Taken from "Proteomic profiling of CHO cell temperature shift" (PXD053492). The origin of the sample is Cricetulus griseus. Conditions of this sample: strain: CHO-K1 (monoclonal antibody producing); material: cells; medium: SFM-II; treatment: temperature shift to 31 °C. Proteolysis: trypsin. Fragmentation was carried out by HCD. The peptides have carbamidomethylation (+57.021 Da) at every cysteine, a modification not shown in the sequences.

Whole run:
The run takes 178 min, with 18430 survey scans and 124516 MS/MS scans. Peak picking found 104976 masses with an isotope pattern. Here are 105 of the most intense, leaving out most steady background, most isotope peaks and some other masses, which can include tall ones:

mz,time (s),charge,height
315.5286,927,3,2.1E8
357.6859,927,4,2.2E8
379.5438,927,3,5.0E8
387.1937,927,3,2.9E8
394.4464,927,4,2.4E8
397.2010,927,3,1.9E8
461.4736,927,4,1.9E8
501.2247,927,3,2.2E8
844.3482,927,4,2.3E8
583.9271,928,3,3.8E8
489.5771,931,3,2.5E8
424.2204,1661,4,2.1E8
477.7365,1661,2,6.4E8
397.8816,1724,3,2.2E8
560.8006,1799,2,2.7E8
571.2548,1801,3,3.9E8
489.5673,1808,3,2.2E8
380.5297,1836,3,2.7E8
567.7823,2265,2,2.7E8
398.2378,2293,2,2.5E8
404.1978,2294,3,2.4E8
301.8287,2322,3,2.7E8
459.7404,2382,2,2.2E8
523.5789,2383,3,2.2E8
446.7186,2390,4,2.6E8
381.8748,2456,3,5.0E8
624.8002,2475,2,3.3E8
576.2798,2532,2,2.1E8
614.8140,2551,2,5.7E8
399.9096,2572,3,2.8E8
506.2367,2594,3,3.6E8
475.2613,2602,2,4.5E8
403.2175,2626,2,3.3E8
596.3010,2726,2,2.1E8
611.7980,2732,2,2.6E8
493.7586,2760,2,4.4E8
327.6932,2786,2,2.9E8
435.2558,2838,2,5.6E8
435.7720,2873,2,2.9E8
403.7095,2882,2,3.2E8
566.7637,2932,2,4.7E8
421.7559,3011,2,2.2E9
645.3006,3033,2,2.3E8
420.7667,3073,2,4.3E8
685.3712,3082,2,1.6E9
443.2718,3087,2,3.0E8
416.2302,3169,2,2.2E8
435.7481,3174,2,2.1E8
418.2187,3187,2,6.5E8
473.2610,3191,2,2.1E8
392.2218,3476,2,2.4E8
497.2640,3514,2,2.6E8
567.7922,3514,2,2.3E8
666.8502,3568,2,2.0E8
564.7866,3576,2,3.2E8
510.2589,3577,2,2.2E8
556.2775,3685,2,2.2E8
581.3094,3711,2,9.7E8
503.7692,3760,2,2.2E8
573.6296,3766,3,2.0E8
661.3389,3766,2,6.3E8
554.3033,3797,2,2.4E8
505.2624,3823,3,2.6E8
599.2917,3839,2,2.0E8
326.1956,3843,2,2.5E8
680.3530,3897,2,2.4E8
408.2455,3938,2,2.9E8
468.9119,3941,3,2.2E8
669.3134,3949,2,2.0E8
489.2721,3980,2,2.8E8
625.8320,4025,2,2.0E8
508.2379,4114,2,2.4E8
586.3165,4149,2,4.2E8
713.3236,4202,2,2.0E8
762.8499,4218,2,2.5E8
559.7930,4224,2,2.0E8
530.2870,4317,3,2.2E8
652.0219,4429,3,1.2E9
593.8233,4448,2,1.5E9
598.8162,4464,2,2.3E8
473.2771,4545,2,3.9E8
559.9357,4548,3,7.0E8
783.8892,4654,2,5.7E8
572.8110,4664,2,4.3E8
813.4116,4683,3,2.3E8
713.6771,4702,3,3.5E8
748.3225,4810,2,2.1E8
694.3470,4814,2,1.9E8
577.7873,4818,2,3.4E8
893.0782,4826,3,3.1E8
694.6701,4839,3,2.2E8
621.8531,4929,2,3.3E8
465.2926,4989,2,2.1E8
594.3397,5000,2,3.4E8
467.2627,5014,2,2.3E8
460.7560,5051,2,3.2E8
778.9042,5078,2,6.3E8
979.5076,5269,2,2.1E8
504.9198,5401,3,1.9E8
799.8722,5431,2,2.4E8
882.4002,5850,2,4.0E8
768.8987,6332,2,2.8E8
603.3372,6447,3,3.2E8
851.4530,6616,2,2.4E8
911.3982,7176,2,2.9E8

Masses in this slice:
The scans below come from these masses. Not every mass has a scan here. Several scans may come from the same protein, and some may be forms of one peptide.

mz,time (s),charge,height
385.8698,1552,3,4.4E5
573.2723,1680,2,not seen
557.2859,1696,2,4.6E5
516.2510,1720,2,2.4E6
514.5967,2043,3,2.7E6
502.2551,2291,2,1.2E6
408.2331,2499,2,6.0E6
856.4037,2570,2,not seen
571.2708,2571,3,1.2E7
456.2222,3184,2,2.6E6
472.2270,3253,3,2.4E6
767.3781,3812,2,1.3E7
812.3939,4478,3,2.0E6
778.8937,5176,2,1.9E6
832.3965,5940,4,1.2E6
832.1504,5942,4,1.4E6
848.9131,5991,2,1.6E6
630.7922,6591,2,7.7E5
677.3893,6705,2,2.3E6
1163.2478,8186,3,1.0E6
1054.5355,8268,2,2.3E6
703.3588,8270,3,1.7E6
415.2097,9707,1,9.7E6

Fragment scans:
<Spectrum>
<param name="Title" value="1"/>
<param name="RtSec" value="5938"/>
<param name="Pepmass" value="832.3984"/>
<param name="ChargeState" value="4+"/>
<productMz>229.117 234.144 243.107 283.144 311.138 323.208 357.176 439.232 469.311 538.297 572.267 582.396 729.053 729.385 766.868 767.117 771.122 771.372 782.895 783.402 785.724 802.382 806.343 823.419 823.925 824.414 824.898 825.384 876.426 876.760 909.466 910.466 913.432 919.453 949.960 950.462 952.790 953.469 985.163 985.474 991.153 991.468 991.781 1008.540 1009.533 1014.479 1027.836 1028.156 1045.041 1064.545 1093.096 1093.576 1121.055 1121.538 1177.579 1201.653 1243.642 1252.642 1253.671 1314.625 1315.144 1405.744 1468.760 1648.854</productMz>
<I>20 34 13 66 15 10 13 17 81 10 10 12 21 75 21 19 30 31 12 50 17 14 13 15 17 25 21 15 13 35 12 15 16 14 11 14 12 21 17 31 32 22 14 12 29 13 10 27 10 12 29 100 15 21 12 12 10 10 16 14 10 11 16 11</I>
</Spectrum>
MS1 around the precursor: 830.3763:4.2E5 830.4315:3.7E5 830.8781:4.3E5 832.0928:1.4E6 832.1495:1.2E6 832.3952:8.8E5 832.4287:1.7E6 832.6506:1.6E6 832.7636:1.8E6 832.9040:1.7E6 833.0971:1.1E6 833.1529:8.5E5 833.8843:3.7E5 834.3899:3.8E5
Peak identities: 229.117: b2; 234.144: y2; 357.176: b3; 572.267: b5; 824.898: y15++; 876.426: y23+++; 876.760: y23+++ isotope; 910.466: y8; 949.960: y17++; 950.462: y17++ isotope; 952.790: y25+++; 953.469: b17-H2O++; 1009.533: y9; 1014.479: y18++; 1121.055: y20++; 1177.579: y21++; 1243.642: y11
Match: DIQNTQCLLNVEHLSASCPHVTLQ[Deamidated]FADSK
Conf.: favoured

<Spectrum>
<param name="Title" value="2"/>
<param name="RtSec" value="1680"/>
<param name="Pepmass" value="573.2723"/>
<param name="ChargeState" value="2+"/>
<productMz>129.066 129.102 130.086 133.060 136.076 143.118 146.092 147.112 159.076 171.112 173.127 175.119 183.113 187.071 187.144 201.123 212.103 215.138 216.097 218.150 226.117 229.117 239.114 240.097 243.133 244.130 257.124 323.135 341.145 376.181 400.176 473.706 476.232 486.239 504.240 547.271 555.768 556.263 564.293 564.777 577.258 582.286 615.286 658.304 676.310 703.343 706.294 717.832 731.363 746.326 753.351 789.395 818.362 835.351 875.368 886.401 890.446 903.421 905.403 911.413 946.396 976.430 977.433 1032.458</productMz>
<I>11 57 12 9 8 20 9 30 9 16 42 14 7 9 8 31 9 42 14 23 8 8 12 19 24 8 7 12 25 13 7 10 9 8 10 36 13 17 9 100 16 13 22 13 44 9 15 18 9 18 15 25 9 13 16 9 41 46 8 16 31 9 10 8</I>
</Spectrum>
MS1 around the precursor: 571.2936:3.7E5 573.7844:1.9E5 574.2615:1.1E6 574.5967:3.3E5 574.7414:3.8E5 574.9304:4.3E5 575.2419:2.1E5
Peak identities: 133.060: y1; 215.138: a2; 243.133: b2; 244.130: y2-NH3; 376.181: y3; 504.240: y4; 731.363: y6; 903.421: y8; 1032.458: y9
Match: LEGDNIQDKN
Conf.: probable

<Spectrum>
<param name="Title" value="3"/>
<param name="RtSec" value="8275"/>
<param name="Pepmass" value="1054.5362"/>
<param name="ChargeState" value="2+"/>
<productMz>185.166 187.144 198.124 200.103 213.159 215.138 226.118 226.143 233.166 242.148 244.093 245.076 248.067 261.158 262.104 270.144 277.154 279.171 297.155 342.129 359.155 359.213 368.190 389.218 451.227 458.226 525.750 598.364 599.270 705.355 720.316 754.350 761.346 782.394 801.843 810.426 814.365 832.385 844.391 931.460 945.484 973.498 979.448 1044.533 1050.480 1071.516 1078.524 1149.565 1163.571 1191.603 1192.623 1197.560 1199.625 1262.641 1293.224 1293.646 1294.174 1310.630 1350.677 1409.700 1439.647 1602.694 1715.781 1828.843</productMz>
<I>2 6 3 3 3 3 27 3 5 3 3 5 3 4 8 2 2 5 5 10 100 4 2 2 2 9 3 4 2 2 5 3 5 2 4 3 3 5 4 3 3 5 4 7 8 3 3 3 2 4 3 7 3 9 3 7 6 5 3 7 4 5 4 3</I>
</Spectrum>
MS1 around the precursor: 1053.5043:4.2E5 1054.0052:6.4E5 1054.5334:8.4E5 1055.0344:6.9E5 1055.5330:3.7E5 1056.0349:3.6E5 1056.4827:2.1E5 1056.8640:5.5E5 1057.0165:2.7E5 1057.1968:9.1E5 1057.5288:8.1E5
Peak identities: 185.166: a2; 198.124: internal PQ-CO; 200.103: internal AQ; 213.159: b2; 226.118: internal PQ; 233.166: internal FI-CO; 242.148: internal IQ; 244.093: y2-H2O; 245.076: y2-NH3; 261.158: internal FI; 262.104: y2; 297.155: internal PAQ; 342.129: y3-NH3; 359.155: y3; 368.190: internal PAQA; 389.218: internal FIQ; 458.226: y4; 810.426: b8; 973.498: b9; 1044.533: b10; 1191.603: b11; 1262.641: b12; 1409.700: b13
Match: VLPAQATEYAFAFIQVPQD
Conf.: secure

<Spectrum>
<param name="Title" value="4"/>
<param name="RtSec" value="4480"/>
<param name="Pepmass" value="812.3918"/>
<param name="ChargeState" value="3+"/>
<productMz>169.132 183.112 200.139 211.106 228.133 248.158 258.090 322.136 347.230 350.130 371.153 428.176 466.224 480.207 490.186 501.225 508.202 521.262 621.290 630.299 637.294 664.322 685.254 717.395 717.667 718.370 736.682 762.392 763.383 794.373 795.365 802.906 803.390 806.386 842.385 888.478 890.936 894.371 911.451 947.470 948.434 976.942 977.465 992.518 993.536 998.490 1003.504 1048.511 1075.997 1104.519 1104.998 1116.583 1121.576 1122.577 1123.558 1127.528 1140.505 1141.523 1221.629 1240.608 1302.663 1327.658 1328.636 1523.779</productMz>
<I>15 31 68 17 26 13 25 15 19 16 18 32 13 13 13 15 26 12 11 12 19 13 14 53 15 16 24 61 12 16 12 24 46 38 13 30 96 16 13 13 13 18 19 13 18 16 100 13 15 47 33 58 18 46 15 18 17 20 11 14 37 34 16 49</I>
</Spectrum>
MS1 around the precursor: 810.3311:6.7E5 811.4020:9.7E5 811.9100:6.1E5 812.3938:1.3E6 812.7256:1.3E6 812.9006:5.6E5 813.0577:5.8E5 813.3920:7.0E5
Peak identities: 200.139: a2; 211.106: b2-NH3; 228.133: b2; 248.158: y2; 371.153: internal PTGD; 466.224: b5-NH3; 521.262: y4; 637.294: b7-H2O; 664.322: y12++; 717.395: y6; 717.667: y20+++; 736.682: y21+++; 762.392: y14++; 806.386: precursor-H2O+++; 890.936: y16++; 894.371: b9-H2O; 911.451: y8; 948.434: y17++; 976.942: y18++; 998.490: y9; 1075.997: y20++; 1104.519: y21++; 1127.528: y10; 1240.608: y11; 1327.658: y12; 1523.779: y14
Match: QVGPTGDPCPVSLESGHPVSWTK
Conf.: secure

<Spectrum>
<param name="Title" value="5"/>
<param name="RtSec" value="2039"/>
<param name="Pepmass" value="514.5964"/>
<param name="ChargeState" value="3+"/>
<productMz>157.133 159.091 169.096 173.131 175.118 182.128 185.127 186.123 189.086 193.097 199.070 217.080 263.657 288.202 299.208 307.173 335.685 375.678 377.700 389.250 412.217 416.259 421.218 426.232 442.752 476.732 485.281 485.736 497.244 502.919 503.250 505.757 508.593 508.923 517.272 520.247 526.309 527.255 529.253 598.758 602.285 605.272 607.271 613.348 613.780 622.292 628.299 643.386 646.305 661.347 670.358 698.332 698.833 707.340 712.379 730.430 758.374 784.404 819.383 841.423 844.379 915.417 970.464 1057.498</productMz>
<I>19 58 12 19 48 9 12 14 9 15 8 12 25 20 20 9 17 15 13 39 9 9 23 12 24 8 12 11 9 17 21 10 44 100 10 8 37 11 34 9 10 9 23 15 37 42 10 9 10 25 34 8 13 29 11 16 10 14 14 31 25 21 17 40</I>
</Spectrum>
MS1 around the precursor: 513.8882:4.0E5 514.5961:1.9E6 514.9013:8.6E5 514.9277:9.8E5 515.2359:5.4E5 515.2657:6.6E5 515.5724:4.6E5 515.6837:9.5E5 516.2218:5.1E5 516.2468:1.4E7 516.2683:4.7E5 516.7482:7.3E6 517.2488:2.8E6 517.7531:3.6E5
Peak identities: 159.091: Imm-W; 169.096: b2-NH3; 175.118: y1; 186.123: b2; 189.086: internal SE-CO; 199.070: internal SE-H2O; 217.080: internal SE; 263.657: y4++; 288.202: y2; 299.208: b3; 307.173: y5++; 335.685: y6++; 389.250: y3; 412.217: y8-H2O++; 421.218: y8++; 476.732: y9-H2O++; 485.281: b4; 485.736: y9++; 508.593: precursor-H2O+++; 508.923: precursor-NH3+++; 520.247: y10-H2O++; 526.309: y4; 529.253: y10++; 613.780: y11-NH3++; 622.292: y11++; 670.358: y6; 698.332: y13-H2O++; 698.833: y13-NH3++; 707.340: y13++; 758.374: b7; 784.404: y7; 841.423: y8; 970.464: y9; 1057.498: y10
Match: KGIWSEGNGSHTIR
Conf.: secure

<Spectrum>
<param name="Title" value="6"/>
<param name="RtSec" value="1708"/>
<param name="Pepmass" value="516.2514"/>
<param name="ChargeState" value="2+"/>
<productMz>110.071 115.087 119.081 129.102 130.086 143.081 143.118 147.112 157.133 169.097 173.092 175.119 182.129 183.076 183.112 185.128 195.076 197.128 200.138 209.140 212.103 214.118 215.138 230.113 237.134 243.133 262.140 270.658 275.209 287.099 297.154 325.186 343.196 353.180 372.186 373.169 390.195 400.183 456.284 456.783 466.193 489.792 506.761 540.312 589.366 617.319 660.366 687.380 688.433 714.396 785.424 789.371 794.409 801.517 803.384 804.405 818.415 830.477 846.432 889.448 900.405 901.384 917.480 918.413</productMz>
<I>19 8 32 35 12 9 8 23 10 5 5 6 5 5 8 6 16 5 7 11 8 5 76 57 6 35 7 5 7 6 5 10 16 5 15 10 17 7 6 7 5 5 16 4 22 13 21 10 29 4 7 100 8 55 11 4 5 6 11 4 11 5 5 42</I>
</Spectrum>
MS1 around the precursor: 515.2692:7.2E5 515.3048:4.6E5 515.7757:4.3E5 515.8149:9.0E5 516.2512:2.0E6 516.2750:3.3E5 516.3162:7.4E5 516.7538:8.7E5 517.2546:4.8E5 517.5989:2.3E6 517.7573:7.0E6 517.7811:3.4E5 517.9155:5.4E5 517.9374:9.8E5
Relative to scan 2, the neutral mass is about 114.04 Da lighter. Shared peaks include scan 2's b2. Moved by the same mass: that scan's y3 to 262.140 (y2 here), y4 to 390.195 (y3 here), y6 to 617.319 (y5 here), y8 to 789.371 (y7 here), y9 to 918.413 (y8 here).
Peak identities: 129.102: y1-H2O; 130.086: y1-NH3; 147.112: y1; 215.138: a2; 243.133: b2; 262.140: y2; 287.099: internal GDN; 372.186: y3-H2O; 373.169: y3-NH3; 390.195: y3; 400.183: internal GDNI; 617.319: y5; 789.371: y7; 900.405: y8-H2O; 901.384: y8-NH3; 918.413: y8
Match: LEGDNIQDK
Conf.: secure
Another precursor seems to contribute: TQLVSNLKK, 2+, precursor 515.81. Ions: 230.113: b2; 275.209: y2; 343.196: b3; 589.366: y5; 688.433: y6; 801.517: y7

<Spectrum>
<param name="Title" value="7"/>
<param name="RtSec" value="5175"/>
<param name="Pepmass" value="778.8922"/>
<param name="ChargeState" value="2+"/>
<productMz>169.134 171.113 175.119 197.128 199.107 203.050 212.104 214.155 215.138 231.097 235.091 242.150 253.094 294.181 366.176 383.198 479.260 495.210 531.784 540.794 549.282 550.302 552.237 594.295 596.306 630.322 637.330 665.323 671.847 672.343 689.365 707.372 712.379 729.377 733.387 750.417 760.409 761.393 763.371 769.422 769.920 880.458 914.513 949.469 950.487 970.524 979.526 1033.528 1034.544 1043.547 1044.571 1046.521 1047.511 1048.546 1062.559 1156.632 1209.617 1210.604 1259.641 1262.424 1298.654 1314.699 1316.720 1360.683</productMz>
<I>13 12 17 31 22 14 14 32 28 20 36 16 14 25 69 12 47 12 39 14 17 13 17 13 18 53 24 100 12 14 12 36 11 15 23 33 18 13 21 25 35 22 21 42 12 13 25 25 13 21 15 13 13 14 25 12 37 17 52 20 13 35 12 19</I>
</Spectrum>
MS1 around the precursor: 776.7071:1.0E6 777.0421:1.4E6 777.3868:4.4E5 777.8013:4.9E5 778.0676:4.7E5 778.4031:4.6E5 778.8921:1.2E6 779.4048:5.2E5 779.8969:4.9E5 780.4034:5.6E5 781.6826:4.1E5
Peak identities: 235.091: y2; 531.784: b10-H2O++; 540.794: b10++; 596.306: b11-H2O++; 712.379: b13++; 733.387: b7; 880.458: b8; 979.526: b9; 1062.559: b10-H2O; 1209.617: b11
Match: SASYKPVFVTEITD
Conf.: secure

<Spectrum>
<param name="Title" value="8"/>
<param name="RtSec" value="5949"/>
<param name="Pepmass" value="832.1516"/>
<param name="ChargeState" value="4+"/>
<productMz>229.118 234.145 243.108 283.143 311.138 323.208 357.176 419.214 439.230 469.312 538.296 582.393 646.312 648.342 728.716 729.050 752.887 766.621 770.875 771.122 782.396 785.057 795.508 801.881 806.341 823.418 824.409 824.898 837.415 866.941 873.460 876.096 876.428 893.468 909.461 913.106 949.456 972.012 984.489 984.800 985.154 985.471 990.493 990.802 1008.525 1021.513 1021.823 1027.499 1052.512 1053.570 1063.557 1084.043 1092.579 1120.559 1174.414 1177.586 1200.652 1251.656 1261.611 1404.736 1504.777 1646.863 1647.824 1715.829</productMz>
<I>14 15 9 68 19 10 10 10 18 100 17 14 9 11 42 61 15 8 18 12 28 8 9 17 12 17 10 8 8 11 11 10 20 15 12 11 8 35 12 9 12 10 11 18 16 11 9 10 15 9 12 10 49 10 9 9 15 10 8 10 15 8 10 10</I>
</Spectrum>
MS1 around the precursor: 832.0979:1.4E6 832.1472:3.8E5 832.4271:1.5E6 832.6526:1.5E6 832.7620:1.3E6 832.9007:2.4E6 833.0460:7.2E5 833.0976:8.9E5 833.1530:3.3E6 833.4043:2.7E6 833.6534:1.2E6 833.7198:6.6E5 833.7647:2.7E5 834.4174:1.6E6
Peak identities: 229.118: b2; 234.145: y2; 357.176: b3; 785.057: y21+++; 824.409: y15++; 876.096: y23+++; 876.428: y23+++ isotope; 909.461: y8; 949.456: y17++; 990.493: y26+++; 1008.525: y9; 1120.559: y20++
Match: DIQNTQCLLNVEHLSASCPHVTLQFADSK
Conf.: probable
Another precursor seems to contribute: YFPAGNVVNQGFFEENVLPPKK, 3+, precursor 832.09. Ions: 311.138: b2; 469.312: y4; 582.393: y5; 795.508: y7; 1200.652: y10

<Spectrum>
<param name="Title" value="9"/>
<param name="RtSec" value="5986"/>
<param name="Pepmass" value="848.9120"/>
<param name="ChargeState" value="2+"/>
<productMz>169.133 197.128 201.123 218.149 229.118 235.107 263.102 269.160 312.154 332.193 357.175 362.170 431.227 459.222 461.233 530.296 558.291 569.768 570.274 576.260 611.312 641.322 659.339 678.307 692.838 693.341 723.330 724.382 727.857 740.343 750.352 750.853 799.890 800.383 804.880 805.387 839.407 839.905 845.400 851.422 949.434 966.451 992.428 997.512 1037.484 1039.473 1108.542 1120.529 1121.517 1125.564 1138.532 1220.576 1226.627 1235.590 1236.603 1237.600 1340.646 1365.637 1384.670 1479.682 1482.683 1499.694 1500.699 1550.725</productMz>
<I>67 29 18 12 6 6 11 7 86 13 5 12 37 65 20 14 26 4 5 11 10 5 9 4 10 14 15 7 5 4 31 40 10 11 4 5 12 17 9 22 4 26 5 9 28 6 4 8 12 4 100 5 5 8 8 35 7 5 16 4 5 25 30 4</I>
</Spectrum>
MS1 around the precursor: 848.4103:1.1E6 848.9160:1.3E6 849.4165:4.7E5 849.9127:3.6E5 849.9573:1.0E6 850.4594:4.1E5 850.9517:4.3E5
Peak identities: 201.123: a2; 229.118: b2; 269.160: y2; 357.175: b3; 611.312: y5; 839.905: precursor-H2O++; 997.512: y8; 1108.542: y9-NH3; 1125.564: y9; 1226.627: y10; 1340.646: y11
Match: DIQNTQCLLNVEHL
Conf.: probable

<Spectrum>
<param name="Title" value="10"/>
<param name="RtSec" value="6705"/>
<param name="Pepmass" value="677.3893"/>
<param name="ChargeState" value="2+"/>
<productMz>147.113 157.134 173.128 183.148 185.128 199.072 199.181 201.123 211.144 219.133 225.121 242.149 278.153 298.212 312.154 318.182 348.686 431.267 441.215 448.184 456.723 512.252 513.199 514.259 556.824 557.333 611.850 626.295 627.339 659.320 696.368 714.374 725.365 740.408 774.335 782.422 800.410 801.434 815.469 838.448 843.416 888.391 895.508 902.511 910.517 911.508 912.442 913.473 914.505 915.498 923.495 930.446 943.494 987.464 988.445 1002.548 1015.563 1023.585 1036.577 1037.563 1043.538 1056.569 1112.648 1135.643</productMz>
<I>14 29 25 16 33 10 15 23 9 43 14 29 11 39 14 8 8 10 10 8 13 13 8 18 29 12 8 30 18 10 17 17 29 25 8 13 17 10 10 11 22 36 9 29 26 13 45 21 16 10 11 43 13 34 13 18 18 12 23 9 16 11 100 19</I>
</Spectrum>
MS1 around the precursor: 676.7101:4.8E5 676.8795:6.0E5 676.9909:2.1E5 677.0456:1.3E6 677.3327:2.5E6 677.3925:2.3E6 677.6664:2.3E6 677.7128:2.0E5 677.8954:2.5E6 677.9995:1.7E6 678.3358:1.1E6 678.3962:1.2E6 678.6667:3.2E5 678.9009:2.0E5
Peak identities: 157.134: a2; 185.128: b2; 201.123: y2-H2O; 219.133: y2; 298.212: b3; 923.495: b8; 943.494: y8; 1036.577: b9; 1056.569: y9; 1135.643: b10
Match: ALLLPDHYLVTV
Conf.: secure

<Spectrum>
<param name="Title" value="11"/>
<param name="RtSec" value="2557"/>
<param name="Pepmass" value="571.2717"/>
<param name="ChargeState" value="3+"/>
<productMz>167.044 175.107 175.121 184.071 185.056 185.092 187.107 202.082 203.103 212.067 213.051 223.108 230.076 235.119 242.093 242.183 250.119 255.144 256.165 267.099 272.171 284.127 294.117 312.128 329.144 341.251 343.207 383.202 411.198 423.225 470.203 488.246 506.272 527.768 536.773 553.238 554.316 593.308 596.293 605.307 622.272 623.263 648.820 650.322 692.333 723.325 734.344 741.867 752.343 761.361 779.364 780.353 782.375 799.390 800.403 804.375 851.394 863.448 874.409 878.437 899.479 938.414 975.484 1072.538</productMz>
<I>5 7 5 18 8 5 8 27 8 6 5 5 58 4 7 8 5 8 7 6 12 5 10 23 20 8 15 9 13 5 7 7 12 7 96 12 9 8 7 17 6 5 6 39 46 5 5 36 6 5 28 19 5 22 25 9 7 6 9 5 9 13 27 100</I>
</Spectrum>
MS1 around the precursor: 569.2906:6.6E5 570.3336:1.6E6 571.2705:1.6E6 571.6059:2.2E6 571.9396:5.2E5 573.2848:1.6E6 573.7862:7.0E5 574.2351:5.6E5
Peak identities: 175.121: y1; 187.107: internal VS; 202.082: a2; 212.067: b2-H2O; 213.051: b2-NH3; 230.076: b2; 235.119: internal HP; 255.144: y2-NH3; 272.171: y2; 312.128: b6-NH3++; 329.144: b3; 343.207: y3; 411.198: internal VSSH; 423.225: internal PPVE; 488.246: y9++; 506.272: y4; 527.768: y10-H2O++; 536.773: y10++; 593.308: y5; 596.293: y11-H2O++; 605.307: y11++; 648.820: y12++; 650.322: y6; 692.333: y13++; 741.867: y14++; 761.361: y7-H2O; 779.364: y7; 799.390: y15++; 878.437: y8; 975.484: y9; 1072.538: y10
Match: NDVSSHPPVEGSYAPR
Conf.: secure

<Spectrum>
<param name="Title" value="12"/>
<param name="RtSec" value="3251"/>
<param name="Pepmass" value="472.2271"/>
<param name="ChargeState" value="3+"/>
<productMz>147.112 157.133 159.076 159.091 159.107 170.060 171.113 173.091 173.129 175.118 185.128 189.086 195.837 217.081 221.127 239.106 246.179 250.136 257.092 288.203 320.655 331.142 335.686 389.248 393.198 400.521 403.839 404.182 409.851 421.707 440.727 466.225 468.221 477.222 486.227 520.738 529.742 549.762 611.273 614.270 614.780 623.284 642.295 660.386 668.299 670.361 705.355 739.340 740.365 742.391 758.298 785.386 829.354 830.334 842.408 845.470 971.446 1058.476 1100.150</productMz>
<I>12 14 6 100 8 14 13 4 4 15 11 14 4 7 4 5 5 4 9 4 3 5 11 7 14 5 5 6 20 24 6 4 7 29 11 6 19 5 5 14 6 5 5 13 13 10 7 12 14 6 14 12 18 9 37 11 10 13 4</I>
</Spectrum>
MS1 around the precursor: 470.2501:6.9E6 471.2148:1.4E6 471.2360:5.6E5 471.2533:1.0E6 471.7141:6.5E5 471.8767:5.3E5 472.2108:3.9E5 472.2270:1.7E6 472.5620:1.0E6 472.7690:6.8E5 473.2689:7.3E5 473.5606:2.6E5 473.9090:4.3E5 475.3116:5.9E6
Against scan 5, this peptide measures about 127.11 Da lighter. The peaks in common include that scan's y1, y2, y3, y6 and y6++.
Peak identities: 159.091: Imm-W; 171.113: b2; 175.118: y1; 189.086: internal SE-CO; 217.081: internal SE; 288.203: y2; 335.686: y6++; 389.248: y3; 393.198: y7++; 421.707: y8++; 466.225: precursor-H2O+++; 477.222: y9-H2O++; 486.227: y9++; 520.738: y10-H2O++; 529.742: y10++; 614.270: y11-NH3++; 670.361: y6; 785.386: y7; 842.408: y8; 971.446: y9; 1058.476: y10
Match: GIWSEGN[Deamidated]GSHTIR
Conf.: secure

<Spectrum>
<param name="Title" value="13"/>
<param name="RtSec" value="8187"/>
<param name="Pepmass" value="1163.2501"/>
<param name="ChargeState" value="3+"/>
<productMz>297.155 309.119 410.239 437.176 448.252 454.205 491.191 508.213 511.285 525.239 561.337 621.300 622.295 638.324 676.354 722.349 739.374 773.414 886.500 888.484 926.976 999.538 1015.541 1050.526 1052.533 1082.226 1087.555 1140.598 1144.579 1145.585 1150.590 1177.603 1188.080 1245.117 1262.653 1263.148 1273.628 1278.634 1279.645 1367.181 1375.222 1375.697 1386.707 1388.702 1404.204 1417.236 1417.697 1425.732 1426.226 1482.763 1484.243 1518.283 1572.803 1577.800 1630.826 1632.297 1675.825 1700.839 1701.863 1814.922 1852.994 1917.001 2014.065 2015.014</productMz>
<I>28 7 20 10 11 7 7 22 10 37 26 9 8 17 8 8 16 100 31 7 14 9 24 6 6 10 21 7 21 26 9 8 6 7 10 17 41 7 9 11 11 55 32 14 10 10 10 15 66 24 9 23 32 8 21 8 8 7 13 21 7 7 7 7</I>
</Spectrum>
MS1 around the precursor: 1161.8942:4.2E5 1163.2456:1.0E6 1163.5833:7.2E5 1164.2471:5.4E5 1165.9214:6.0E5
Peak identities: 297.155: internal PQA; 309.119: b3-NH3; 410.239: internal PQAI; 437.176: b4-NH3; 448.252: y4; 454.205: b4; 508.213: b5-NH3; 511.285: internal PQAIT; 525.239: b5; 561.337: y5; 621.300: b6-NH3; 638.324: b6; 676.354: y6; 722.349: b7-NH3; 739.374: b7; 773.414: y7; 886.500: y8; 1015.541: y9; 1144.579: y10; 1145.585: y10 isotope; 1273.628: y11; 1375.222: y23++; 1386.707: y12; 1425.732: y24++; 1572.803: y13; 1700.839: y14; 2014.065: y17
Match: NNPQAITPEPFHQTVLQWLEEELPDLSVSR
Conf.: secure

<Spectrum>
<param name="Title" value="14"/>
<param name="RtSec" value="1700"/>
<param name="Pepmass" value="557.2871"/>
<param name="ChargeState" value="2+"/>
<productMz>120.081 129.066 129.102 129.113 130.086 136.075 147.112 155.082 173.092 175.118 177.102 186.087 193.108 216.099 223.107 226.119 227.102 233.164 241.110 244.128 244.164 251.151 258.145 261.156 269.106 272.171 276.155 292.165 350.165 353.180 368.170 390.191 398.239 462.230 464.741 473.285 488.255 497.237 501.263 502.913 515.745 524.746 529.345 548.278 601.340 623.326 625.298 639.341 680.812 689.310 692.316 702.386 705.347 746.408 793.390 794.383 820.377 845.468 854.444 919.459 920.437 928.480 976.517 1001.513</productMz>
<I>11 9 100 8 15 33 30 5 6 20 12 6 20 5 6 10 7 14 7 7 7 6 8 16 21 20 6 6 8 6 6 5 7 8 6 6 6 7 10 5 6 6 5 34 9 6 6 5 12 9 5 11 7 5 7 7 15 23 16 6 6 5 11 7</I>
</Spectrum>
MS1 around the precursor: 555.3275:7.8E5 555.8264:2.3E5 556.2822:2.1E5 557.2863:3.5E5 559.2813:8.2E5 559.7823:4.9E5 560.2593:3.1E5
Peak identities: 129.102: y1-H2O; 130.086: y1-NH3; 147.112: y1; 241.110: a2; 244.128: y2-NH3; 261.156: y2; 269.106: b2; 350.165: b3-H2O; 368.170: b3; 390.191: y3; 548.278: precursor-H2O++; 623.326: b6; 746.408: y7; 845.468: y8; 976.517: y9
Match: HMVLAATENK
Conf.: secure

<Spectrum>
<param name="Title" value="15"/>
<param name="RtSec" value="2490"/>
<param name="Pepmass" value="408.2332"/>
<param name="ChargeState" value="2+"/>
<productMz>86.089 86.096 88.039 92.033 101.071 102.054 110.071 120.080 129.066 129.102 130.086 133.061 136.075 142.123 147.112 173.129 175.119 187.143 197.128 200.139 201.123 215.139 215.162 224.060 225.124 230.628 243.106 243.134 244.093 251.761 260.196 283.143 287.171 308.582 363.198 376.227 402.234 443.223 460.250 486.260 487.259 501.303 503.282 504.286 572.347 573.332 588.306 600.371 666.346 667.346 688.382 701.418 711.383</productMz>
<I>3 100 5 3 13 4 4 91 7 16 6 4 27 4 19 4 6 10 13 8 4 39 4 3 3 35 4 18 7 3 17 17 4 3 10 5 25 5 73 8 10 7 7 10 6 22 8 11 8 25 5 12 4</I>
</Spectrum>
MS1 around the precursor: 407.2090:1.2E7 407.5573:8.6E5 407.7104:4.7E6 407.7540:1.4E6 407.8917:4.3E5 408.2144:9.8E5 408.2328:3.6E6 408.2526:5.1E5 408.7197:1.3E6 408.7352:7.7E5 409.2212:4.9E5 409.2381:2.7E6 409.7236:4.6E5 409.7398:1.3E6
Peak identities: 86.096: Imm-L/I; 102.054: a1; 175.119: y1; 215.139: a2; 225.124: b2-H2O; 230.628: y4++; 243.134: b2; 287.171: y5++; 363.198: y3; 443.223: y4-NH3; 460.250: y4; 573.332: y5
Match: EILPSTR
Conf.: outside chance

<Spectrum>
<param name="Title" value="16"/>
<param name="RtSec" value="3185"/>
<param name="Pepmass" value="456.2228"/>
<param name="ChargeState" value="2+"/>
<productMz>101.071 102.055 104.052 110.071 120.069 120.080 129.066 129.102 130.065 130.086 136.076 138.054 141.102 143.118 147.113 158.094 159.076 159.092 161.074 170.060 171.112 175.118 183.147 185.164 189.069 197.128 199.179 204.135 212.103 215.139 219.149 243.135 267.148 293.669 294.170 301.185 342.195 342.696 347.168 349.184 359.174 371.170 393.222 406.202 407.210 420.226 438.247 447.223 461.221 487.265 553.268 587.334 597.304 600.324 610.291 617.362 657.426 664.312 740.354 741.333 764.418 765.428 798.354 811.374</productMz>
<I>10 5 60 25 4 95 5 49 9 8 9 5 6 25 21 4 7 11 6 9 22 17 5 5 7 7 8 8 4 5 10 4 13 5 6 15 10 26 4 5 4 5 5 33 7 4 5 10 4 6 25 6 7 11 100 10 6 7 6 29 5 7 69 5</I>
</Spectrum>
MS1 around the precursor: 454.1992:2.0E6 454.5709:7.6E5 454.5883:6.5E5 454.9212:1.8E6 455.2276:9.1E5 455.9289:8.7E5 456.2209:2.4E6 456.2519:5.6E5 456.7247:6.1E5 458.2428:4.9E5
Peak identities: 104.052: Imm-M; 120.080: Imm-F; 143.118: a2; 158.094: y1-NH3; 161.074: internal GM-CO; 171.112: b2; 175.118: y1; 189.069: internal GM; 349.184: y3; 359.174: b4; 371.170: y7++; 406.202: y4; 447.223: precursor-H2O++; 553.268: y5; 610.291: y6; 741.333: y7; 798.354: y8
Match: LGMGFGSSR
Conf.: secure

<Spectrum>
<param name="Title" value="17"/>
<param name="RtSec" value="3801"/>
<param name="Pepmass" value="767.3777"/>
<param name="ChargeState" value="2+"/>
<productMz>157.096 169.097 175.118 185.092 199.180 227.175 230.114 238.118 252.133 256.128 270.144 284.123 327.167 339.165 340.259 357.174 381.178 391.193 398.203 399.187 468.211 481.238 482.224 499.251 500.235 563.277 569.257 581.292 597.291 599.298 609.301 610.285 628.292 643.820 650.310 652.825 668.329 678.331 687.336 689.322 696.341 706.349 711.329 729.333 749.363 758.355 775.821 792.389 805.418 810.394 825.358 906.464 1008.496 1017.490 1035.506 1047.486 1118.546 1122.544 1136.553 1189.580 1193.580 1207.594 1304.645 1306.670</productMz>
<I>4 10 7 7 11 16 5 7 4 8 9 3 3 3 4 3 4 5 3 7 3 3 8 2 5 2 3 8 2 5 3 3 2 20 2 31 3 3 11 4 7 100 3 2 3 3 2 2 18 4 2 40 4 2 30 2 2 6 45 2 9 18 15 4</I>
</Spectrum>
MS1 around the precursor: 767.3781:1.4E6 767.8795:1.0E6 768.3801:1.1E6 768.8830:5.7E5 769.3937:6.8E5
Peak identities: 157.096: internal SP-CO; 169.097: internal PA; 175.118: y1; 185.092: internal SP; 230.114: b3; 238.118: internal ASP-H2O; 252.133: internal PAT-H2O; 256.128: internal ASP; 270.144: internal PAT; 327.167: b4; 357.174: internal SPAT; 391.193: y3; 398.203: b5; 399.187: internal PATE; 481.238: b6-H2O; 499.251: b6; 500.235: internal PATET; 599.298: internal PATETV; 609.301: y5; 610.285: b7-H2O; 628.292: b7; 643.820: y12-H2O++; 652.825: y12++; 687.336: y13-H2O++; 689.322: y6-NH3; 696.341: y13++; 706.349: y6; 711.329: b8-H2O; 729.333: b8; 805.418: y7; 810.394: b9-H2O; 906.464: y8; 1017.490: y9-H2O; 1035.506: y9; 1118.546: y10-H2O; 1136.553: y10; 1189.580: y11-H2O; 1207.594: y11; 1304.645: y12
Match: AASPATETVPAFSER
Conf.: secure

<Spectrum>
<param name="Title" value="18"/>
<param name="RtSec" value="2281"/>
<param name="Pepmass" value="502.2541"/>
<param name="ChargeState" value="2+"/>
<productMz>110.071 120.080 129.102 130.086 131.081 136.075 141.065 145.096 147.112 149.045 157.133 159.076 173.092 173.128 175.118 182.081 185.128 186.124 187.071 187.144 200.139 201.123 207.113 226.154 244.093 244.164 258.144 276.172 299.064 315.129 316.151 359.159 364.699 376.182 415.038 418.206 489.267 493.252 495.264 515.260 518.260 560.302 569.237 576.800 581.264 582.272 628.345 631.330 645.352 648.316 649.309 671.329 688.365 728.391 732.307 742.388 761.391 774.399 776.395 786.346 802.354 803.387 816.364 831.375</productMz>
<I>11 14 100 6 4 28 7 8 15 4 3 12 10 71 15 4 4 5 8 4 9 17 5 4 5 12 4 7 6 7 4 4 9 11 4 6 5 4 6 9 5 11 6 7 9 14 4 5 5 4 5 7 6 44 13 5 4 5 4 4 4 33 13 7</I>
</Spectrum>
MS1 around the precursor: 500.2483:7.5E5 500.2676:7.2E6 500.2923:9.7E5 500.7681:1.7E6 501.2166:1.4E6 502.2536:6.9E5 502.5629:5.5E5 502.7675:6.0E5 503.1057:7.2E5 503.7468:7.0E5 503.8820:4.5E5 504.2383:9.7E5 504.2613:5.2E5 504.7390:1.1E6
Peak identities: 129.102: y1-H2O; 130.086: y1-NH3; 147.112: y1; 173.128: a2; 201.123: b2; 315.129: internal DQA; 316.151: b3; 359.159: y3-NH3; 376.182: y3; 489.267: y4; 493.252: precursor-H2O++; 560.302: y5; 671.329: y6-NH3; 688.365: y6; 803.387: y7
Match: SLDQAINDK
Conf.: secure

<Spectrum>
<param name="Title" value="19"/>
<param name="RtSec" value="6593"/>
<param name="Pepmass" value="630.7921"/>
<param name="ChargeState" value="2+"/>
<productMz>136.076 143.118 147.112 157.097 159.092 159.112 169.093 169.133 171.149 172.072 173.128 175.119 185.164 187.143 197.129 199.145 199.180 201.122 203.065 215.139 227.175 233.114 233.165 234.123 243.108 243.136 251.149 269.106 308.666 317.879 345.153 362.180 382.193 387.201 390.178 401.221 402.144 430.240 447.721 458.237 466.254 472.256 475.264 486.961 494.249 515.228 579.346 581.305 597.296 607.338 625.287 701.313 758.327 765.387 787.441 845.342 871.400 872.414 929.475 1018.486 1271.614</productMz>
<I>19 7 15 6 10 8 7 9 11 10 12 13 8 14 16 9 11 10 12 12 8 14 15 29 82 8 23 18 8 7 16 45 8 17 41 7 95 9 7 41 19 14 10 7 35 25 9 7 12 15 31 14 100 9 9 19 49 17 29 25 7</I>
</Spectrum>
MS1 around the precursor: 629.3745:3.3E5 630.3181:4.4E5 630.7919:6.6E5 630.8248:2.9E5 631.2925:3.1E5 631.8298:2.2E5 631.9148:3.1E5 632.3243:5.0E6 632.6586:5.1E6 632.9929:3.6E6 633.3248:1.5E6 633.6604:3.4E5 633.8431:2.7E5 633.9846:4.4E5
Peak identities: 159.092: Imm-W; 243.108: b3; 362.180: a4; 382.193: internal LHM; 390.178: b4; 402.144: y3; 494.249: internal GWLH; 515.228: y4; 701.313: y5; 758.327: y6; 871.400: y7; 1018.486: y8
Match: AGNFIGWLHMD
Conf.: secure

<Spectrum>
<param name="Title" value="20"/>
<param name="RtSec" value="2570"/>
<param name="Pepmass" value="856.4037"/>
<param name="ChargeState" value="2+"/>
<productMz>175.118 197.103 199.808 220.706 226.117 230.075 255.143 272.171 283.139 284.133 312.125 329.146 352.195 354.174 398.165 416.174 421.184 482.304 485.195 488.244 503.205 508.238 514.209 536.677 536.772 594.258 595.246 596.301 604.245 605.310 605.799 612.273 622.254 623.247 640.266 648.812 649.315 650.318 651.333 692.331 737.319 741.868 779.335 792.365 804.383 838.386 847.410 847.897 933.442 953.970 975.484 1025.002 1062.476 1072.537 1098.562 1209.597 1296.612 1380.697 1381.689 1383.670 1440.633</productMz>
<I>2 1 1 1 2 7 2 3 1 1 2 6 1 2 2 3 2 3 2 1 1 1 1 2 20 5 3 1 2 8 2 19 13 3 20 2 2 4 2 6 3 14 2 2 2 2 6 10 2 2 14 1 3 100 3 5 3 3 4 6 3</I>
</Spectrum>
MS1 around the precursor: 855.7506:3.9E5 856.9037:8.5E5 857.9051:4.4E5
Same neutral mass as scan 11, at another charge and at about the same time. Recurring here: scan 11's y9, y9++, y10, y10++, y11++, y12++, y13++ and y14++.
Peak identities: 175.118: y1; 230.075: b2; 255.143: y2-NH3; 272.171: y2; 329.146: b3; 398.165: b4-H2O; 416.174: b4; 485.195: b5-H2O; 488.244: y9++; 503.205: b5; 536.772: y10++; 596.301: y11-H2O++; 605.310: y11++; 612.273: a6; 622.254: b6-H2O; 623.247: b6-NH3; 640.266: b6; 648.812: y12++; 649.315: y12++ isotope; 650.318: y6; 692.331: y13++; 737.319: b7; 741.868: y14++; 847.410: precursor-H2O++; 847.897: precursor-NH3++; 933.442: b9; 975.484: y9; 1062.476: b10; 1072.537: y10; 1209.597: y11; 1296.612: y12; 1383.670: y13; 1440.633: b14
Match: NDVSSHPPVEGSYAPR
Conf.: secure

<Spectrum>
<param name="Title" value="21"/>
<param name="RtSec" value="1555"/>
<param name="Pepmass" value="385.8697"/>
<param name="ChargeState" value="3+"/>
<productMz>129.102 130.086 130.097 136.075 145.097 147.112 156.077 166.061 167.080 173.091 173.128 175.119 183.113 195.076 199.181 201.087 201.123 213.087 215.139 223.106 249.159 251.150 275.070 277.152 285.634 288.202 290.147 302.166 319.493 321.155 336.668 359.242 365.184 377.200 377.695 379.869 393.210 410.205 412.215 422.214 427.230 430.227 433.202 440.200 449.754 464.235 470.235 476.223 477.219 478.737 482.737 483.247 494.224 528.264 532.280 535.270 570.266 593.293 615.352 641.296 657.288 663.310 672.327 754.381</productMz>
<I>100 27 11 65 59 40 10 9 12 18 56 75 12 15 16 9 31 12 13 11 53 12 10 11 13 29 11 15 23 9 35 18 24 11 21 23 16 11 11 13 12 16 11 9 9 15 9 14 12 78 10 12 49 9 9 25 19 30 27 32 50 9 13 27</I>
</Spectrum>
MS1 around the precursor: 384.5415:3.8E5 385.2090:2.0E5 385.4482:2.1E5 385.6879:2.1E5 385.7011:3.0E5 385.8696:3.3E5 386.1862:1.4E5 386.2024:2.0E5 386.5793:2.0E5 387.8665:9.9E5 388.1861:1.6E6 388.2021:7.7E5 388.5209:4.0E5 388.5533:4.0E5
Peak identities: 129.102: y1-H2O; 130.086: y1-NH3; 147.112: y1; 302.166: b5-H2O++; 336.668: y6++; 377.200: y3; 379.869: precursor-H2O+++; 393.210: y7++; 449.754: y8++; 464.235: y4; 535.270: y5; 672.327: y6
Match: QELIHASTEK
Conf.: secure

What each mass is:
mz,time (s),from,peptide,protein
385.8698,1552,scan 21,QELIHASTEK,Leucine-rich repeat-containing protein 16A (G3HDV7)
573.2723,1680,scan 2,LEGDNIQDKN,Snd1
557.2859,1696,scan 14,HMVLAATENK,Rho GTPase-activating protein 4 (A0A061I0V3)
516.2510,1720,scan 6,LEGDNIQDK,Snd1
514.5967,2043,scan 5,KGIWSEGNGSHTIR,Snd1
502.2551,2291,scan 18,SLDQAINDK,Smc3
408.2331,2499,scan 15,EILPSTR (only a guess),"Snd1, if the peptide is right"
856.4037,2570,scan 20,NDVSSHPPVEGSYAPR,Snd1
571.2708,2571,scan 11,NDVSSHPPVEGSYAPR,Snd1
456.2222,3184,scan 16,LGMGFGSSR,Arfgap3
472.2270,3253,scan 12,GIWSEGN[Deamidated]GSHTIR,Snd1
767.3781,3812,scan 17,AASPATETVPAFSER,Snd1
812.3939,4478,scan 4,QVGPTGDPCPVSLESGHPVSWTK,Mars2
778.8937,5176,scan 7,SASYKPVFVTEITD,Snd1
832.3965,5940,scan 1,DIQNTQCLLNVEHLSASCPHVTLQ[Deamidated]FADSK (uncertain),"Snd1, if the peptide is right"
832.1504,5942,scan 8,DIQNTQCLLNVEHLSASCPHVTLQFADSK,Snd1
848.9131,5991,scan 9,DIQNTQCLLNVEHL,Snd1
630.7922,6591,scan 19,AGNFIGWLHMD,Snd1
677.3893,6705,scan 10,ALLLPDHYLVTV,Snd1
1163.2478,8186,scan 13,NNPQAITPEPFHQTVLQWLEEELPDLSVSR,Mars2
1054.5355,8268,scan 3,VLPAQATEYAFAFIQVPQD,Snd1
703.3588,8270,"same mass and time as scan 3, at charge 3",VLPAQATEYAFAFIQVPQD,Snd1
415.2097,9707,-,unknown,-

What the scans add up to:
- Scans 2, 3, 5, 6, 7, 8, 9, 10, 11, 12, 17, 19 and 20: 12 peptides of Staphylococcal nuclease domain-containing protein (Snd1, A0A9J7JA06). These scans cover residues 161-174, 210-221, 378-387, 424-438, 604-614, 679-692, 716-731, 799-817 and 831-859 of its 921 residues. Scans 1 and 15 may belong here too.
- Scans 4 and 13: 2 peptides of Methionine--tRNA ligase, mitochondrial (Mars2, G3HL10). These scans cover residues 178-200 and 221-250 of its 586 residues.